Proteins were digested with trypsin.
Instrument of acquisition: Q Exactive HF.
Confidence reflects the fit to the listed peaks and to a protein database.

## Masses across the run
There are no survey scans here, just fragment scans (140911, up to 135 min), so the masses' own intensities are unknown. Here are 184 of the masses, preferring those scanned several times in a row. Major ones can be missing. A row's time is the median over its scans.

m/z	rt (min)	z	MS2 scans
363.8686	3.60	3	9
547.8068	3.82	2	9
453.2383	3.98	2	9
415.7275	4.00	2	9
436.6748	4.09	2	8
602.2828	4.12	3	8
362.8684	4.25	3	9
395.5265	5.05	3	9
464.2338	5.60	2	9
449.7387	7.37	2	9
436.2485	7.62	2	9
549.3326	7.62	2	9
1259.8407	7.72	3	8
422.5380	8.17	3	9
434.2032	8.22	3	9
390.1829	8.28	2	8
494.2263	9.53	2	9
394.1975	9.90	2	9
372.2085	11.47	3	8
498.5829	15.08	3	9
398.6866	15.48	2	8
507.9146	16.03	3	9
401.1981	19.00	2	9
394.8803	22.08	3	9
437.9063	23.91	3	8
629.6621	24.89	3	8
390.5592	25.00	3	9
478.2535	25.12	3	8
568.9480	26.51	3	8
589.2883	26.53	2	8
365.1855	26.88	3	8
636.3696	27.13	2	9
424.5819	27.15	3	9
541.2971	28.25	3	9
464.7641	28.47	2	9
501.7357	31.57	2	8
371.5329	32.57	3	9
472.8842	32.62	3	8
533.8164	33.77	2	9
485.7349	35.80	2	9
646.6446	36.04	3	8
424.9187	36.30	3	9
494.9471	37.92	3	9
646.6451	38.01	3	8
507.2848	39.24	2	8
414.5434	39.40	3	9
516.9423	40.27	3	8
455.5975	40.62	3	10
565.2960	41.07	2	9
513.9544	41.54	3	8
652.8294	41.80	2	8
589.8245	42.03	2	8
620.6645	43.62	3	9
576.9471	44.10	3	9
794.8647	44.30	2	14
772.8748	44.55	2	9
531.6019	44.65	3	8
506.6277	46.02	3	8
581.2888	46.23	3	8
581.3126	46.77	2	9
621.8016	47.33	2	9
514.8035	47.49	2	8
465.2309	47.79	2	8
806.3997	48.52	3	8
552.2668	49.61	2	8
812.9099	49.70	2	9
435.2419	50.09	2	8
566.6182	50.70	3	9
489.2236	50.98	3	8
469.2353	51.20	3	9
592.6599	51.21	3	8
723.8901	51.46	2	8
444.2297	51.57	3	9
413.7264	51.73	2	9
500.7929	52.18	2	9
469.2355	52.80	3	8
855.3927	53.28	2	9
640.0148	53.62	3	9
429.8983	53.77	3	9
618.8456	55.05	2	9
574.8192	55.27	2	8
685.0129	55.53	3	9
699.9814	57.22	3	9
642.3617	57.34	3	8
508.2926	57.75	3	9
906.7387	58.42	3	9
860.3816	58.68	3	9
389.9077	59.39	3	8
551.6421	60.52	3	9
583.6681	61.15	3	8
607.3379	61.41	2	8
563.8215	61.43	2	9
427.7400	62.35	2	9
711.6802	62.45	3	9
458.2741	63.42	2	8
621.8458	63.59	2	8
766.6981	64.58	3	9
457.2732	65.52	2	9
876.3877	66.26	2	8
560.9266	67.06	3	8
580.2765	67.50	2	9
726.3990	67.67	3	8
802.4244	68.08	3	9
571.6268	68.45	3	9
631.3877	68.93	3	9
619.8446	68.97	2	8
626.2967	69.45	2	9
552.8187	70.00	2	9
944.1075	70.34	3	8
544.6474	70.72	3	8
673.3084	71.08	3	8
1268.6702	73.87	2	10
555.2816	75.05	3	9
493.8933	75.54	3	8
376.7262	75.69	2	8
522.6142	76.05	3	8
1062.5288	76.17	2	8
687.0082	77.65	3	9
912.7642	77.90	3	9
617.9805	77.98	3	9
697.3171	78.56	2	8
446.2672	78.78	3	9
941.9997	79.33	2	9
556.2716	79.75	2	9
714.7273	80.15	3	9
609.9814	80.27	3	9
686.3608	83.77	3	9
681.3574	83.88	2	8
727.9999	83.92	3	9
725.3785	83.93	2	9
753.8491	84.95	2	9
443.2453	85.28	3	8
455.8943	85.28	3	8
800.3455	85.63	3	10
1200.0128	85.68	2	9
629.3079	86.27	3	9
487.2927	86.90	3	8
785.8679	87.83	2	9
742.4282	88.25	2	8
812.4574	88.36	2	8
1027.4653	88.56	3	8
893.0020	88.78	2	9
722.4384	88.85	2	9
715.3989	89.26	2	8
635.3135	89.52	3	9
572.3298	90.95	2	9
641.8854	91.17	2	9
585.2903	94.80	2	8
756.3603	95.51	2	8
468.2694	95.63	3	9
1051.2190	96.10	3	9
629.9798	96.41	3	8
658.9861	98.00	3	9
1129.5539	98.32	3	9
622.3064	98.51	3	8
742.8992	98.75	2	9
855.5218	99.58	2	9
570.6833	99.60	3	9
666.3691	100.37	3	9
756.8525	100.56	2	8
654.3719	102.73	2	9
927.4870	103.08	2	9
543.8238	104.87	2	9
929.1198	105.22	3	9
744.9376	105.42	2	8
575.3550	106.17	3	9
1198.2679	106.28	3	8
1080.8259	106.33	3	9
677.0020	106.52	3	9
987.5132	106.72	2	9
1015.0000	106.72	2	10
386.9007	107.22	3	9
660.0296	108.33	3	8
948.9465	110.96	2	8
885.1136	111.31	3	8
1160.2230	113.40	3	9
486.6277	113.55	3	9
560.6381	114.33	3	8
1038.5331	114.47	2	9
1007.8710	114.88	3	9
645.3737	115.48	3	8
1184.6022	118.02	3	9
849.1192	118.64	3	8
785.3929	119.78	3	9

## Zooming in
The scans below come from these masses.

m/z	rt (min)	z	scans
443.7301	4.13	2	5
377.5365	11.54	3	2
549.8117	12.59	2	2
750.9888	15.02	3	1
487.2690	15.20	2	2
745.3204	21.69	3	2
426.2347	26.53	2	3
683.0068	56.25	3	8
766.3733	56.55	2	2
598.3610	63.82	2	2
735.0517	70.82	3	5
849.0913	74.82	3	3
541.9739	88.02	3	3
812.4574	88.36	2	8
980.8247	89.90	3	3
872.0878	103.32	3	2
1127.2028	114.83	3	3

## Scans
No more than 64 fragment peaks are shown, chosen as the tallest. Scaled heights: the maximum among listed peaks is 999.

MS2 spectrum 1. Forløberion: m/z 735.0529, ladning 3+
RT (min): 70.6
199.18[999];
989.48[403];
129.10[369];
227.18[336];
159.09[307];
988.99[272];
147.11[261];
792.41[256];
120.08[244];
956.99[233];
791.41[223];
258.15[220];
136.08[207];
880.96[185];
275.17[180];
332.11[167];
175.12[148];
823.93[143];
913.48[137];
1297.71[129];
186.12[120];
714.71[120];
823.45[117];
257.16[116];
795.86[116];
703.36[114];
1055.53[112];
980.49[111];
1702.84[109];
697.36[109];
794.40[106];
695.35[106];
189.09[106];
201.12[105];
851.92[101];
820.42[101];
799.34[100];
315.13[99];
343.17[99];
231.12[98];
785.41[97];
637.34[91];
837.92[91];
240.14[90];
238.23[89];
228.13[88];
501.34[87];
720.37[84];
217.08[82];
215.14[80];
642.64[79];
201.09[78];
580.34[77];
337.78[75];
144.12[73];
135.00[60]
Shortlist: {"LLSEDYGKHLM(ox)GVQDLLQK": "90%"}
Ion assignments: y1 +K 147.11, y2 +Q 275.17, y4 +LL 501.34, y11 1297.71, y14 2+ +YGK 823.45, y15 2+ +D 880.96, y17 2+ +SE 988.99, y18 3+ +L 697.36, b2 +LL 227.18, b14 2+ 794.40, b15 +D 1702.84, b15 2+ 851.92, y1-H2O 129.10, y2-H2O 257.16, y2-NH3 258.15, y17-CH4SO 2+ 956.99, y17-NH3 2+ 980.49, a2 199.18, SED internal 332.11, Imm-Y 136.08

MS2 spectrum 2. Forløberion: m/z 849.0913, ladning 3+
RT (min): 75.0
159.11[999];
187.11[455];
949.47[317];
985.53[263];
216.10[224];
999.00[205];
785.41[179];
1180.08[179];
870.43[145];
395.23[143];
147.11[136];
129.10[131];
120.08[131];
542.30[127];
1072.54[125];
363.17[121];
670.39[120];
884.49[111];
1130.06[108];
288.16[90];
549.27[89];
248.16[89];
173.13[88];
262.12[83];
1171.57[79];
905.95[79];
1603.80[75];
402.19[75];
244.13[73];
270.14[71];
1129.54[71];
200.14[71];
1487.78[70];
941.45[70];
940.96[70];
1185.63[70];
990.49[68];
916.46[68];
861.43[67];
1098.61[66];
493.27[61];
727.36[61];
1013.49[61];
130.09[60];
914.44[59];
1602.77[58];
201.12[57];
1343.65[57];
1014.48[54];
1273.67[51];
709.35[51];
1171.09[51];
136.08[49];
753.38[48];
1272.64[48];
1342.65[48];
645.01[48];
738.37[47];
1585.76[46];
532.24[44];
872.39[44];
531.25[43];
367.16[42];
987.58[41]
Shortlist: {"SVTNFVSAHDTNSSLTVDKFFTK": "99%"}
Ion assignments: y1 +K 147.11, y2 +T 248.16, y3 +F 395.23, y4 +F 542.30, y5 +K 670.39, y6 +D 785.41, y7 +V 884.49, y8 +T 985.53, y8 2+ 493.27, y9 +L 1098.61, y10 +S 1185.63, y13 +TNS 1487.78, y15 2+ +HD 870.43, y16 2+ +A 905.95, y17 2+ +S 949.47, y18 2+ +V 999.00, y19 2+ +F 1072.54, y20 2+ +N 1129.54, y20 3+ 753.38, y21 2+ +T 1180.08, b2 +SV 187.11, b3 +T 288.16, b4 +N 402.19, b5 +F 549.27, y1-H2O 129.10, y1-NH3 130.09, y14-NH3 1585.76, y15-H2O 2+ 861.43, y17-NH3 2+ 940.96, y18-NH3 2+ 990.49, y21-H2O 2+ 1171.09, y21-NH3 2+ 1171.57, b3-H2O 270.14, b5-H2O 531.25, b5-NH3 532.24, a2 159.11, VT-CO internal 173.13, VT internal 201.12, TN internal 216.10, DK internal 244.13, NF internal 262.12, TNF internal 363.17, Imm-F 120.08

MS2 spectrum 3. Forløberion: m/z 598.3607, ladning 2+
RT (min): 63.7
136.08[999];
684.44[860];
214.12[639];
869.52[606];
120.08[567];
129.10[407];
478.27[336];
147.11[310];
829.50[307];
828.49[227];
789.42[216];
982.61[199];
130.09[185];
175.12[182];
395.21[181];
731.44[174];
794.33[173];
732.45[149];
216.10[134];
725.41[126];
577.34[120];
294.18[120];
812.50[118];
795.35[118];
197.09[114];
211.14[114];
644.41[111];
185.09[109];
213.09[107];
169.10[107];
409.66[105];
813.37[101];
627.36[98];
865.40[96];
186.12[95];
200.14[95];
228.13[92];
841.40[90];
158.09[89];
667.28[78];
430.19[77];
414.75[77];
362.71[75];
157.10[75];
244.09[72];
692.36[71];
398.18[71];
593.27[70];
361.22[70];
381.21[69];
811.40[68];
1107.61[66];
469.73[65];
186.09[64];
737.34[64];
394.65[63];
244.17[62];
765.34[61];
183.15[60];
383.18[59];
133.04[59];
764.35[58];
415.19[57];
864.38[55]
Shortlist: {"VNIGQPIISVR": "99%"}
Ion assignments: y1 +R 175.12, y3 +SV 361.22, y6 +PII 684.44, y7 +Q 812.50, y8 +G 869.52, y9 +I 982.61, b2 +VN 214.12, y1-NH3 158.09, b2-NH3 197.09, a2 186.12

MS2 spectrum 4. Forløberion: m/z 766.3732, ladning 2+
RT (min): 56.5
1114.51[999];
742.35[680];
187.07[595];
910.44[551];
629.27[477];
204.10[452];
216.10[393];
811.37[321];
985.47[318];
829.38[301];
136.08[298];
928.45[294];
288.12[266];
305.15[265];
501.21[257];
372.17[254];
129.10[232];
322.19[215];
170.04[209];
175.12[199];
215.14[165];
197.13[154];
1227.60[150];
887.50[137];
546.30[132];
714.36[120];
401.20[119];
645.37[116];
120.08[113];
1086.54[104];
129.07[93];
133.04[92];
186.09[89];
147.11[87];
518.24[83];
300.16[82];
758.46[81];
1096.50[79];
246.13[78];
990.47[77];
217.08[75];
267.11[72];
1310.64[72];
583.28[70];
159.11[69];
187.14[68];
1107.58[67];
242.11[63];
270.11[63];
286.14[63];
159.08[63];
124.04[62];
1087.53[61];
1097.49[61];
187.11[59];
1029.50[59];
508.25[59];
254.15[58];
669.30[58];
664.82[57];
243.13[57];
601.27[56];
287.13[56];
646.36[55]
Shortlist: {"AYHEQISVGEITNA": "99%"}
Ion assignments: y2 +NA 204.10, y3 +T 305.15, b3 +AYH 372.17, b4 +E 501.21, b5 +Q 629.27, b6 +I 742.35, b7 +S 829.38, b8 +V 928.45, b9 +G 985.47, b10 +E 1114.51, b11 +I 1227.60, b12 2+ +T 664.82, y2-H2O 186.09, y2-NH3 187.07, y3-H2O 287.13, y3-NH3 288.12, y4-NH3 401.20, b7-H2O 811.37, b8-H2O 910.44, b10-H2O 1096.50, b10-NH3 1097.49, b12-H2O 1310.64, a5 601.27, a6 714.36, SV-CO internal 159.11, SV internal 187.11, IT-CO internal 187.14, IT-H2O internal 197.13, IT internal 215.14, TN internal 216.10, EI internal 243.13, HE internal 267.11, VGE internal 286.14, GEI internal 300.16, Imm-Y 136.08

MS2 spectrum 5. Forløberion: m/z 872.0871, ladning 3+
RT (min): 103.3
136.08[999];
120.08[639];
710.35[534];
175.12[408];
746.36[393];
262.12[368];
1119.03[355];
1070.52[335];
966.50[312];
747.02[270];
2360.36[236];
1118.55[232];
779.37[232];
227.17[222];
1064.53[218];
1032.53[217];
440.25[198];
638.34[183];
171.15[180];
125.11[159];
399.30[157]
Shortlist: none found

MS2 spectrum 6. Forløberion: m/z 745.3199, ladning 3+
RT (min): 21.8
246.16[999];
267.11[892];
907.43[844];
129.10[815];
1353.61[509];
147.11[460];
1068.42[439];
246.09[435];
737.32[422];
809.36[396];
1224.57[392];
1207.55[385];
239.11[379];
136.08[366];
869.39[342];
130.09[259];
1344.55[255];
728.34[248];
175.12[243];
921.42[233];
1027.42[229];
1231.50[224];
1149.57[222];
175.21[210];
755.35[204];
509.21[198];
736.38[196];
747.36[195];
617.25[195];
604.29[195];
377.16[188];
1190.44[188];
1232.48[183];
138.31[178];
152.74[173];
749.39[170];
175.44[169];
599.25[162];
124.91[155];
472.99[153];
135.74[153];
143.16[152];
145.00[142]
Shortlist: {"MNFSHGSHEYHSETMANVR": "90%"}
Ion assignments: y1 +R 175.12, y8 907.43, y10 +YH 1207.55, y10 2+ 604.29, y12 2+ +HE 737.32, y14 2+ +GS 809.36, y16 2+ +SH 921.42, b2 +MN 246.09, b5 +FSH 617.25, b9 1027.42, y15-NH3 2+ 869.39, b5-H2O 599.25, Imm-Y 136.08

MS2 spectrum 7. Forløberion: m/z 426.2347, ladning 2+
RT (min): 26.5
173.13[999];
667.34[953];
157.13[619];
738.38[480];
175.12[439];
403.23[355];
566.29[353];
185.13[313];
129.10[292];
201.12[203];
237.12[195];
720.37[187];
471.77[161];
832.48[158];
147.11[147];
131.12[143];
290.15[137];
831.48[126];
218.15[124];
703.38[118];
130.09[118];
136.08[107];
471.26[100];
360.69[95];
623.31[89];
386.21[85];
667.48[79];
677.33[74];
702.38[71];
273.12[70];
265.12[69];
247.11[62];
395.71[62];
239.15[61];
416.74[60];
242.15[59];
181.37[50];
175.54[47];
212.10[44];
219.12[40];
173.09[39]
Shortlist: {"LATYIDR": "98%"}
Ion assignments: y1 +R 175.12, y2 +D 290.15, y3 +I 403.23, y4 +Y 566.29, y5 +T 667.34, y6 +A 738.38, b2 +LA 185.13, y2-NH3 273.12, y3-NH3 386.21, y6-H2O 720.37, y6-H2O 2+ 360.69, a2 157.13, AT internal 173.09, TY-CO internal 237.12, TY-H2O internal 247.11, TY internal 265.12, Imm-Y 136.08

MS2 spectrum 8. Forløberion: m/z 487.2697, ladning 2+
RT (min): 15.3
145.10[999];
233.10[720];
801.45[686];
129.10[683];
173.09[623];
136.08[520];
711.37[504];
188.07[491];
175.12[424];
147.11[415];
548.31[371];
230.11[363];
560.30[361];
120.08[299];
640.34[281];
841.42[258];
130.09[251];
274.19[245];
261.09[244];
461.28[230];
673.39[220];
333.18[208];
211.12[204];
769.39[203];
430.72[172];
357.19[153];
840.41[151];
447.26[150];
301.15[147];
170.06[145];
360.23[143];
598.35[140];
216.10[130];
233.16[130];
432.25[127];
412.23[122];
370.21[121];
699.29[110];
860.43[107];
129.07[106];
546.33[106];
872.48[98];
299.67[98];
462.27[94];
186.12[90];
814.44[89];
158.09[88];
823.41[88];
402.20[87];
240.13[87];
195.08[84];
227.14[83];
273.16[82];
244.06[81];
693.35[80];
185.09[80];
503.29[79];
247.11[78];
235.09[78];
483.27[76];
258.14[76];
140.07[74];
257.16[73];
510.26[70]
Shortlist: {"TAGAIGAVGEK": "99%"}
Ion assignments: y1 +K 147.11, y3 +GE 333.18, y4 +V 432.25, y5 +A 503.29, y6 +G 560.30, y7 +I 673.39, y9 +GA 801.45, y10 +A 872.48, b2 +TA 173.09, b3 +G 230.11, b4 +A 301.15, y1-H2O 129.10, y1-NH3 130.09, y2-H2O 258.14, a2 145.10, a4 273.16

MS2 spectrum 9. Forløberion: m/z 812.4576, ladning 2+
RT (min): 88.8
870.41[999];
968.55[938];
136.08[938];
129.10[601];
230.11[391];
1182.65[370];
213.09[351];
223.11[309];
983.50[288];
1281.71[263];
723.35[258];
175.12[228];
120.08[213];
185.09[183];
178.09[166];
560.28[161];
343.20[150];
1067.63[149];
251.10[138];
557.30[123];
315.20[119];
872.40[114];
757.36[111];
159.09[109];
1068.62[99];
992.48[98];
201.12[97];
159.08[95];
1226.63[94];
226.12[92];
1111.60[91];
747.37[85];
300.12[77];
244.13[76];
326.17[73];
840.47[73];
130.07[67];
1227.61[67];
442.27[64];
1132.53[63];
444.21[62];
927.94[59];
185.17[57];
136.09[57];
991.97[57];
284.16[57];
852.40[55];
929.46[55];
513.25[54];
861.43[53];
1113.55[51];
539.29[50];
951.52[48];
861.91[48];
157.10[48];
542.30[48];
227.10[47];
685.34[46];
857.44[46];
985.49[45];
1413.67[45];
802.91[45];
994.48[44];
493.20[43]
Shortlist: {"TGAIVDVPVGEQILGR": "90%"}
Ion assignments: y1 +R 175.12, y9 968.55, y10 +V 1067.63, y11 +D 1182.65, y12 +V 1281.71, b2 +TG 159.08, b3 +A 230.11, b4 +I 343.20, b5 +V 442.27, b6 +D 557.30, y9-NH3 951.52, b6-H2O 539.29, a4 315.20

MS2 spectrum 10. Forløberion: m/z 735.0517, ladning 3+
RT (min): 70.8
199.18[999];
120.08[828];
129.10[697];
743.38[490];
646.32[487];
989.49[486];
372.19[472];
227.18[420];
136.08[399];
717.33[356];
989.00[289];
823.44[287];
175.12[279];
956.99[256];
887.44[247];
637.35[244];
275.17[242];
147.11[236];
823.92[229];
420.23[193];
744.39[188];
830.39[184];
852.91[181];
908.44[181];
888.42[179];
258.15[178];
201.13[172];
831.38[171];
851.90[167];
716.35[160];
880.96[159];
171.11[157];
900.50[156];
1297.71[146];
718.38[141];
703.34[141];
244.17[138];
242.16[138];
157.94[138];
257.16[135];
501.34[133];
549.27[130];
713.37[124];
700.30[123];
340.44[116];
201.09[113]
The same precursor as scan 1 and at about the same time. Recurring here: that scan's b15 2+, y1, y2, y4, y11, y14 2+, y15 2+ and y17 2+.
Shortlist: {"LLSEDYGKHLM(ox)GVQDLLQK": "90%"}
Ion assignments: y1 +K 147.11, y2 +Q 275.17, y4 +LL 501.34, y11 1297.71, y14 2+ +YGK 823.44, y15 2+ +D 880.96, y17 2+ +SE 989.00, b2 +LL 227.18, b15 2+ 851.90, b16 2+ +L 908.44, y1-H2O 129.10, y2-H2O 257.16, y2-NH3 258.15, y17-CH4SO 2+ 956.99, b6-H2O 703.34, a2 199.18, Imm-Y 136.08, y17 2+ iso1 989.49

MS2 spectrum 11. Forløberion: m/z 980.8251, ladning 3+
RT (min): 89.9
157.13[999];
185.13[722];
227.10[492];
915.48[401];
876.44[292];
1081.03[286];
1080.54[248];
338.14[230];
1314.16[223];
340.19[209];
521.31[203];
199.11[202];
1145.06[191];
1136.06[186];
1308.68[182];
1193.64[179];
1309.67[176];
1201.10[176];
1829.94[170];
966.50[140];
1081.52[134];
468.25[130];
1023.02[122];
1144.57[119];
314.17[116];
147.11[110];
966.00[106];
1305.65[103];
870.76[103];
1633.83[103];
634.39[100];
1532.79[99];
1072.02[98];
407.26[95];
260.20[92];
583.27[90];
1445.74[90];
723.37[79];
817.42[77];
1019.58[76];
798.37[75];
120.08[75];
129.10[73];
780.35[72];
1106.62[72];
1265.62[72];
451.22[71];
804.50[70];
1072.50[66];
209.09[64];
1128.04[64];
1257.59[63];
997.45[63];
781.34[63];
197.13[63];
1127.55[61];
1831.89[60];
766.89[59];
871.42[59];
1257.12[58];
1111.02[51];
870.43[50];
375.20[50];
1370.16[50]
Shortlist: no reliable match

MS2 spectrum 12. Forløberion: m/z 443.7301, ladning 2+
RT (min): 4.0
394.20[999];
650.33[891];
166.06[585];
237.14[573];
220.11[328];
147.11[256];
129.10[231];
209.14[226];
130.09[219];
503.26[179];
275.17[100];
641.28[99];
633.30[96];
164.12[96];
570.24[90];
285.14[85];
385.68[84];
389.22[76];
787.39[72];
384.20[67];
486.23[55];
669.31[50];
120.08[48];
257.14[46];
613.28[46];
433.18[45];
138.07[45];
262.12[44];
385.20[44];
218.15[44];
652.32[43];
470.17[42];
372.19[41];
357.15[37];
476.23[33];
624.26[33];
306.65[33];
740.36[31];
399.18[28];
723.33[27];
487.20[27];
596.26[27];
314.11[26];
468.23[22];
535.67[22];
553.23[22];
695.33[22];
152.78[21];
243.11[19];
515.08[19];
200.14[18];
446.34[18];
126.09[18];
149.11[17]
Shortlist: {"VHFNNGAK": "99%"}
Ion assignments: y1 +K 147.11, y2 +A 218.15, y3 +G 275.17, y4 +N 389.22, y5 +N 503.26, y6 +F 650.33, y7 +H 787.39, y7 2+ 394.20, b2 +VH 237.14, b3 +F 384.20, b5 2+ +NN 306.65, b6 +G 669.31, b7 +A 740.36, y1-H2O 129.10, y1-NH3 130.09, y4-NH3 372.19, y5-NH3 486.23, y6-NH3 633.30, y7-NH3 2+ 385.68, b7-NH3 723.33, a2 209.14, HF-CO internal 257.14, FN internal 262.12, HF internal 285.14, NNGA internal 357.15, FNNG internal 433.18, Imm-F 120.08

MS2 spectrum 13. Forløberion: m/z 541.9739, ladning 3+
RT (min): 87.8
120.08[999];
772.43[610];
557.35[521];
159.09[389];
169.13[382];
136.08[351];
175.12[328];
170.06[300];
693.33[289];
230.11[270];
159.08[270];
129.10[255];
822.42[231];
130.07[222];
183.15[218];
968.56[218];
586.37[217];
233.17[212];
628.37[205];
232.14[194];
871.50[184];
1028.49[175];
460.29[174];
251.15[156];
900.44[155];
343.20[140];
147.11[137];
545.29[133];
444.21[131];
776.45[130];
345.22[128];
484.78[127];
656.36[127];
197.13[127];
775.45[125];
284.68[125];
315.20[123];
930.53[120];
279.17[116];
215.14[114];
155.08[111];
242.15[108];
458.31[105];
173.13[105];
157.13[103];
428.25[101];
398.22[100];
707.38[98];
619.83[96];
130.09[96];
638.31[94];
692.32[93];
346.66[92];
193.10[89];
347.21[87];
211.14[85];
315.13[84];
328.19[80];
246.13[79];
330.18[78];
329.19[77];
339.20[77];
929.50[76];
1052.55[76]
The same neutral mass as scan 9, at another charge. Recurring here: scan 9's b2, b3, b4, y1 and y9.
Shortlist: {"TGAIVDVPVGEQILGR": "99%"}
Ion assignments: y1 +R 175.12, y2 +G 232.14, y3 +L 345.22, y4 +I 458.31, y5 +Q 586.37, y7 +GE 772.43, y8 +V 871.50, y9 +P 968.56, y9 2+ 484.78, b2 +TG 159.08, b3 +A 230.11, b4 +I 343.20, b7 +VDV 656.36, a4 315.20, a7 628.37, GAI internal 242.15, GEQ internal 315.13
Likely interfering peptide: LHFFM(ox)PGFAPLTAR (3+), giving b2 251.15, b3 398.22, y4 460.29, b4 545.29, b5 692.32, y7 775.45

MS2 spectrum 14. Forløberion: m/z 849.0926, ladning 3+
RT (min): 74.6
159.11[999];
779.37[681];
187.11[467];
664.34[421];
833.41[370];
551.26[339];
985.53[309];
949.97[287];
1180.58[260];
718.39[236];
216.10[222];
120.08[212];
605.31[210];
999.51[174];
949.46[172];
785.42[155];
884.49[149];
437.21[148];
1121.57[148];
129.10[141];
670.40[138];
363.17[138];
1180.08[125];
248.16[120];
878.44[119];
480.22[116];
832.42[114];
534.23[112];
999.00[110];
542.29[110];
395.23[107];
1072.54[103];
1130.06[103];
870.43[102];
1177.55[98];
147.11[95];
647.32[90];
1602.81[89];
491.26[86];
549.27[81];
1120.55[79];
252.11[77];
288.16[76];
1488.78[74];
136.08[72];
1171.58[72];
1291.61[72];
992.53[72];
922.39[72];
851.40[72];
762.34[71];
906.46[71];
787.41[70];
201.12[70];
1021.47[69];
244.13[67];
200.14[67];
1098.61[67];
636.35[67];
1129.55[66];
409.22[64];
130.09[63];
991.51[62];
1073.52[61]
Same precursor as scan 2 and at about the same time. The peaks in common include scan 2's y6, y7, y8, y15 2+, y18 2+, y19 2+, y20 2+ and y21 2+.
Shortlist: {"SVTNFVSAHDTNSSLTVDKFFTK": "99%"}
Ion assignments: y1 +K 147.11, y2 +T 248.16, y3 +F 395.23, y4 +F 542.29, y5 +K 670.40, y6 +D 785.42, y7 +V 884.49, y8 +T 985.53, y14 1602.81, y15 2+ +H 870.43, y18 2+ +VSA 999.00, y19 2+ +F 1072.54, y20 2+ +N 1129.55, y21 2+ +T 1180.08, b2 +SV 187.11, b3 +T 288.16, b5 +NF 549.27, y1-H2O 129.10, y1-NH3 130.09, y20-H2O 2+ 1120.55, y21-NH3 2+ 1171.58, a2 159.11, VT internal 201.12, TN internal 216.10, DK internal 244.13, TNF internal 363.17, Imm-F 120.08, y18 2+ iso1 999.51, y21 2+ iso1 1180.58

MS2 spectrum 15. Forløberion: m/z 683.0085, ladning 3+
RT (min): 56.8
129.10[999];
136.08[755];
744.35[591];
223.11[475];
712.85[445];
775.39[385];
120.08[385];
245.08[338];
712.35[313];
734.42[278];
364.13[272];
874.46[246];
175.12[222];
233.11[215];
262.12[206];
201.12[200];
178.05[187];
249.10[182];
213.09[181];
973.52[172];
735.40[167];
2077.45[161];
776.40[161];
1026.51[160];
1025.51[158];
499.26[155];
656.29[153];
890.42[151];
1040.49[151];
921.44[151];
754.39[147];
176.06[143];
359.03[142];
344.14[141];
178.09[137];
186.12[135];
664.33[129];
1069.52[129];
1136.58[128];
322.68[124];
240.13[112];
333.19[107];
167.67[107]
Shortlist: unknown

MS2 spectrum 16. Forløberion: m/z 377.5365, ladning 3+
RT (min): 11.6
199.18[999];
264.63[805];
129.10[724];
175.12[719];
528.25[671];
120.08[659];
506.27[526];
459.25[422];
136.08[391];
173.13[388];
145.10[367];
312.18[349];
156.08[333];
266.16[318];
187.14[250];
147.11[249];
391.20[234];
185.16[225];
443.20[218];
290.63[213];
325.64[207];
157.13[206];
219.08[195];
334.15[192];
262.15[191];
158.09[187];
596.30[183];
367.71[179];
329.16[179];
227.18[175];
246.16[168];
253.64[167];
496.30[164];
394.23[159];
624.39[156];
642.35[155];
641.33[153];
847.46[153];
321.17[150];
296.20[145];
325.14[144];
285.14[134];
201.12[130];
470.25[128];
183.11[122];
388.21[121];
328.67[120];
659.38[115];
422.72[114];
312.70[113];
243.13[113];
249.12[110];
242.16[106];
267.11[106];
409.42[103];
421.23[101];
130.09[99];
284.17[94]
Shortlist: {"SLLSSLHESR selected as M+2": "90%"}
Ion assignments: y1 +R 175.12, y2 +S 262.15, y3 +E 391.20, y4 +H 528.25, y4 2+ 264.63, y5 +L 641.33, y5 2+ 321.17, b2 +SL 201.12, y1-NH3 158.09, b2-H2O 183.11, b3-H2O 296.20, a2 173.13

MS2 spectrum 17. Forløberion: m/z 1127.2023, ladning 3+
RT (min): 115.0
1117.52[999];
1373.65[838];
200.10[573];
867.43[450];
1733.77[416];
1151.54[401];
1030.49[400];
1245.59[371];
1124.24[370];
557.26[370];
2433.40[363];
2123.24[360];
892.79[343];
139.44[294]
Shortlist: {"MAEEGNVAEAVESLM(ox)GLEKQTRTGGDAHSTSR selected as M+2": "25%", "M(ox)AEEGNVAEAVESLMGLEKQTRTGGDAHSTSR selected as M+2": "20%", "SSAAGSGQAVHTYQTAEATITSVTDRTTTSHSR": "15%"}
Ion assignments (top candidate): y12 1245.59, y13 +Q 1373.65, b21 2+ 1117.52

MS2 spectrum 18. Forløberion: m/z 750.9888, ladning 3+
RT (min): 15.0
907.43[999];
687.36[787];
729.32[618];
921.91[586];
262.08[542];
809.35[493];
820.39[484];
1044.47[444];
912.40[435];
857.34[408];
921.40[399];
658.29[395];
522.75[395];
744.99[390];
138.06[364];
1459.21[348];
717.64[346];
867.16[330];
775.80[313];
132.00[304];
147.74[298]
Shortlist: {"M(ox)NFSHGSHEYHSETMANVR selected as M+1": "90%"}
Ion assignments: y7 820.39, y8 +S 907.43, y9 +H 1044.47, y9 2+ 522.75, y14 2+ 809.35, y16 2+ +SH 921.40, b2 +M(ox)N 262.08, y16-H2O 2+ 912.40, precursor-CH4SO 3+ 729.32, precursor-NH3 3+ 744.99, y16 2+ iso1 921.91

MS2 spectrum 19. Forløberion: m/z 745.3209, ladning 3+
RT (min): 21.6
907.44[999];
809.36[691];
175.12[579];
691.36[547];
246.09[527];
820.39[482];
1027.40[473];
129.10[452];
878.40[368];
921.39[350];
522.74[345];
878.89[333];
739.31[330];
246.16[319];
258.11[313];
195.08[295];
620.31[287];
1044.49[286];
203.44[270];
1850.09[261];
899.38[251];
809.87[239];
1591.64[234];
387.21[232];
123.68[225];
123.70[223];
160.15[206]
Same precursor as scan 6 and at about the same time. The peaks in common include scan 6's b2, y1, y8 and y14 2+.
Shortlist: {"MNFSHGSHEYHSETMANVR": "99%"}
Ion assignments: y1 +R 175.12, y6 691.36, y7 +E 820.39, y8 +S 907.44, y9 +H 1044.49, y9 2+ 522.74, y14 2+ 809.36, y16 2+ +SH 921.39, b2 +MN 246.09, b9 1027.40, precursor-H2O 3+ 739.31

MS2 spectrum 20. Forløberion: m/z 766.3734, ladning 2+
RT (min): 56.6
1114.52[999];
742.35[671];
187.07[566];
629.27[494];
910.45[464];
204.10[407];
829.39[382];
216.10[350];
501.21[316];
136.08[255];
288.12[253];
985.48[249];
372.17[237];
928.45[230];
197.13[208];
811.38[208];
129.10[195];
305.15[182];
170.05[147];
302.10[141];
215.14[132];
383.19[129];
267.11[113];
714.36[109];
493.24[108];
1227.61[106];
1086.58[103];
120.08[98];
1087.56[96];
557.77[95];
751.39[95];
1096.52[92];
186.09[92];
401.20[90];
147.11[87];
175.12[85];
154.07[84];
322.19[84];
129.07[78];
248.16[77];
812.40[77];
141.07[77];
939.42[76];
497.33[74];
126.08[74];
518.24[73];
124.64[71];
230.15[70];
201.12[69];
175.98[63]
Same precursor as scan 4 and at about the same time. Shared peaks include scan 4's b6, b7, b8, b9, b10, b11, y2 and y3.
Shortlist: {"AYHEQISVGEITNA": "99%"}
Ion assignments: y2 +NA 204.10, y3 +T 305.15, b3 +AYH 372.17, b4 +E 501.21, b5 +Q 629.27, b6 +I 742.35, b7 +S 829.39, b8 +V 928.45, b9 +G 985.48, b9 2+ 493.24, b10 +E 1114.52, b10 2+ 557.77, b11 +I 1227.61, y2-H2O 186.09, y2-NH3 187.07, y3-NH3 288.12, y4-NH3 401.20, b7-H2O 811.38, b8-H2O 910.45, b10-H2O 1096.52, IT-H2O internal 197.13, IS internal 201.12, IT internal 215.14, TN internal 216.10, Imm-Y 136.08

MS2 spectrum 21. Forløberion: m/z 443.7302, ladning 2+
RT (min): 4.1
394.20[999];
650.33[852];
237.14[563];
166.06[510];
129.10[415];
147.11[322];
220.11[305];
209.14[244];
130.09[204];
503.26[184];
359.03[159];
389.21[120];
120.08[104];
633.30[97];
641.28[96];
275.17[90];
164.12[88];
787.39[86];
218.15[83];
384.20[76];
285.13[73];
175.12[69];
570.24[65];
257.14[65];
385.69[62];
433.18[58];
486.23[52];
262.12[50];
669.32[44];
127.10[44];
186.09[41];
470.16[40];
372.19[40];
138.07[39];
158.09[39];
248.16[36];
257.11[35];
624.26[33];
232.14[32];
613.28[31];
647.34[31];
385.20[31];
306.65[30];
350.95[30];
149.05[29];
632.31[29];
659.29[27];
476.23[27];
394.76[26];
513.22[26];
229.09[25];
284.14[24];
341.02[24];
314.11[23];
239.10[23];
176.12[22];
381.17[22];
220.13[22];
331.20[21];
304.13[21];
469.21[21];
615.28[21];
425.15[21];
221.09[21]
Same precursor as scan 12 and at about the same time. Shared peaks include that scan's y1, y2, y3, y4, y5, y6, y7 and y7 2+.
Shortlist: {"VHFNNGAK": "99%"}
Ion assignments: y1 +K 147.11, y2 +A 218.15, y3 +G 275.17, y4 +N 389.21, y5 +N 503.26, y6 +F 650.33, y7 +H 787.39, y7 2+ 394.20, b2 +VH 237.14, b3 +F 384.20, b5 2+ +NN 306.65, b6 +G 669.32, y1-H2O 129.10, y1-NH3 130.09, y4-NH3 372.19, y5-NH3 486.23, y6-NH3 633.30, y7-NH3 2+ 385.69, a2 209.14, NN internal 229.09, HF-CO internal 257.14, FN internal 262.12, HF internal 285.13, FNNG internal 433.18, Imm-F 120.08

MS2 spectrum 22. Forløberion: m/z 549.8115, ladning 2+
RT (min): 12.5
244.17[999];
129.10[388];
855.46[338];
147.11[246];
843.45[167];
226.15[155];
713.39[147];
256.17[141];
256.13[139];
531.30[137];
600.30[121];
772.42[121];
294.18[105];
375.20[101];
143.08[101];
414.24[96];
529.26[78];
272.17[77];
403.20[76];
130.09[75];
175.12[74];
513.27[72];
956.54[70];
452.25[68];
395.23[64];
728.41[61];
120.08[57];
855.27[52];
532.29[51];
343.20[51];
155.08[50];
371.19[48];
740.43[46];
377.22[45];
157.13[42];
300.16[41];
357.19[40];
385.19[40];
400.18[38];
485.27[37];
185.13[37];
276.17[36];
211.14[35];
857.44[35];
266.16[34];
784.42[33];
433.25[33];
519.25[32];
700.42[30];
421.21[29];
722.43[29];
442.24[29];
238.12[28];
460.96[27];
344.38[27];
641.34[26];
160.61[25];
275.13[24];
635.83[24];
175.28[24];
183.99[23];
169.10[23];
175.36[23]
Shortlist: {"AALADAKVDPK": "99%"}
Ion assignments: y1 +K 147.11, y2 +P 244.17, y7 772.42, y8 +A 843.45, y9 +L 956.54, b2 +AA 143.08, b3 +L 256.17, b5 +AD 442.24, b6 +A 513.27, b8 +KV 740.43, b9 +D 855.46, y1-H2O 129.10, y1-NH3 130.09, y2-H2O 226.15, b8-H2O 722.43, a5 414.24, AL-CO internal 157.13, AL internal 185.13, LAD internal 300.16, KVD internal 343.20, ALAD internal 371.19

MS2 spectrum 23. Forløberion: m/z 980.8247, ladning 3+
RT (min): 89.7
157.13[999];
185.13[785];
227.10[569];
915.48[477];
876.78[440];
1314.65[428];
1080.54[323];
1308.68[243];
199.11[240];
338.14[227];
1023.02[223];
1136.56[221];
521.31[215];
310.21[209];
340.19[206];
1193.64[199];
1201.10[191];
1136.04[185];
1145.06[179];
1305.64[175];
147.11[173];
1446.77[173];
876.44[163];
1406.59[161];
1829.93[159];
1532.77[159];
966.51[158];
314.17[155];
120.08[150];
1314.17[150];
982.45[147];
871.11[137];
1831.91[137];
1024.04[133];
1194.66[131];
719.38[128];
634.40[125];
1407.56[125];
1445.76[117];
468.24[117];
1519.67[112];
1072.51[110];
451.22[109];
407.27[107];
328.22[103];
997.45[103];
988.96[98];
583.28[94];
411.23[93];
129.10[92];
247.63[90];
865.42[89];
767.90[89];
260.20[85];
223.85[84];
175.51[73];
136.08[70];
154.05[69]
Shortlist: unknown

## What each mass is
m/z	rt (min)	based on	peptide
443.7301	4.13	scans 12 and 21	VHFNNGAK
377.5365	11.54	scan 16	SLLSSLHESR selected as M+2
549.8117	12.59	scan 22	AALADAKVDPK
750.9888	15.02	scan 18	M(ox)NFSHGSHEYHSETMANVR selected as M+1
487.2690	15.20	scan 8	TAGAIGAVGEK
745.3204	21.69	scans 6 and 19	MNFSHGSHEYHSETMANVR
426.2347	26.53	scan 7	LATYIDR
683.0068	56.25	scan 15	not assigned
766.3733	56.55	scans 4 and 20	AYHEQISVGEITNA
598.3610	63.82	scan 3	VNIGQPIISVR
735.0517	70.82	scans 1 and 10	LLSEDYGKHLM(ox)GVQDLLQK
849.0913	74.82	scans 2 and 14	SVTNFVSAHDTNSSLTVDKFFTK
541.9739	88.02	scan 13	TGAIVDVPVGEQILGR
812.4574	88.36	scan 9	TGAIVDVPVGEQILGR
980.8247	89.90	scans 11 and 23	not assigned
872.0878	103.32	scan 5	not assigned
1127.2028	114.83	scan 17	MAEEGNVAEAVESLM(ox)GLEKQTRTGGDAHSTSR selected as M+2 (only a guess)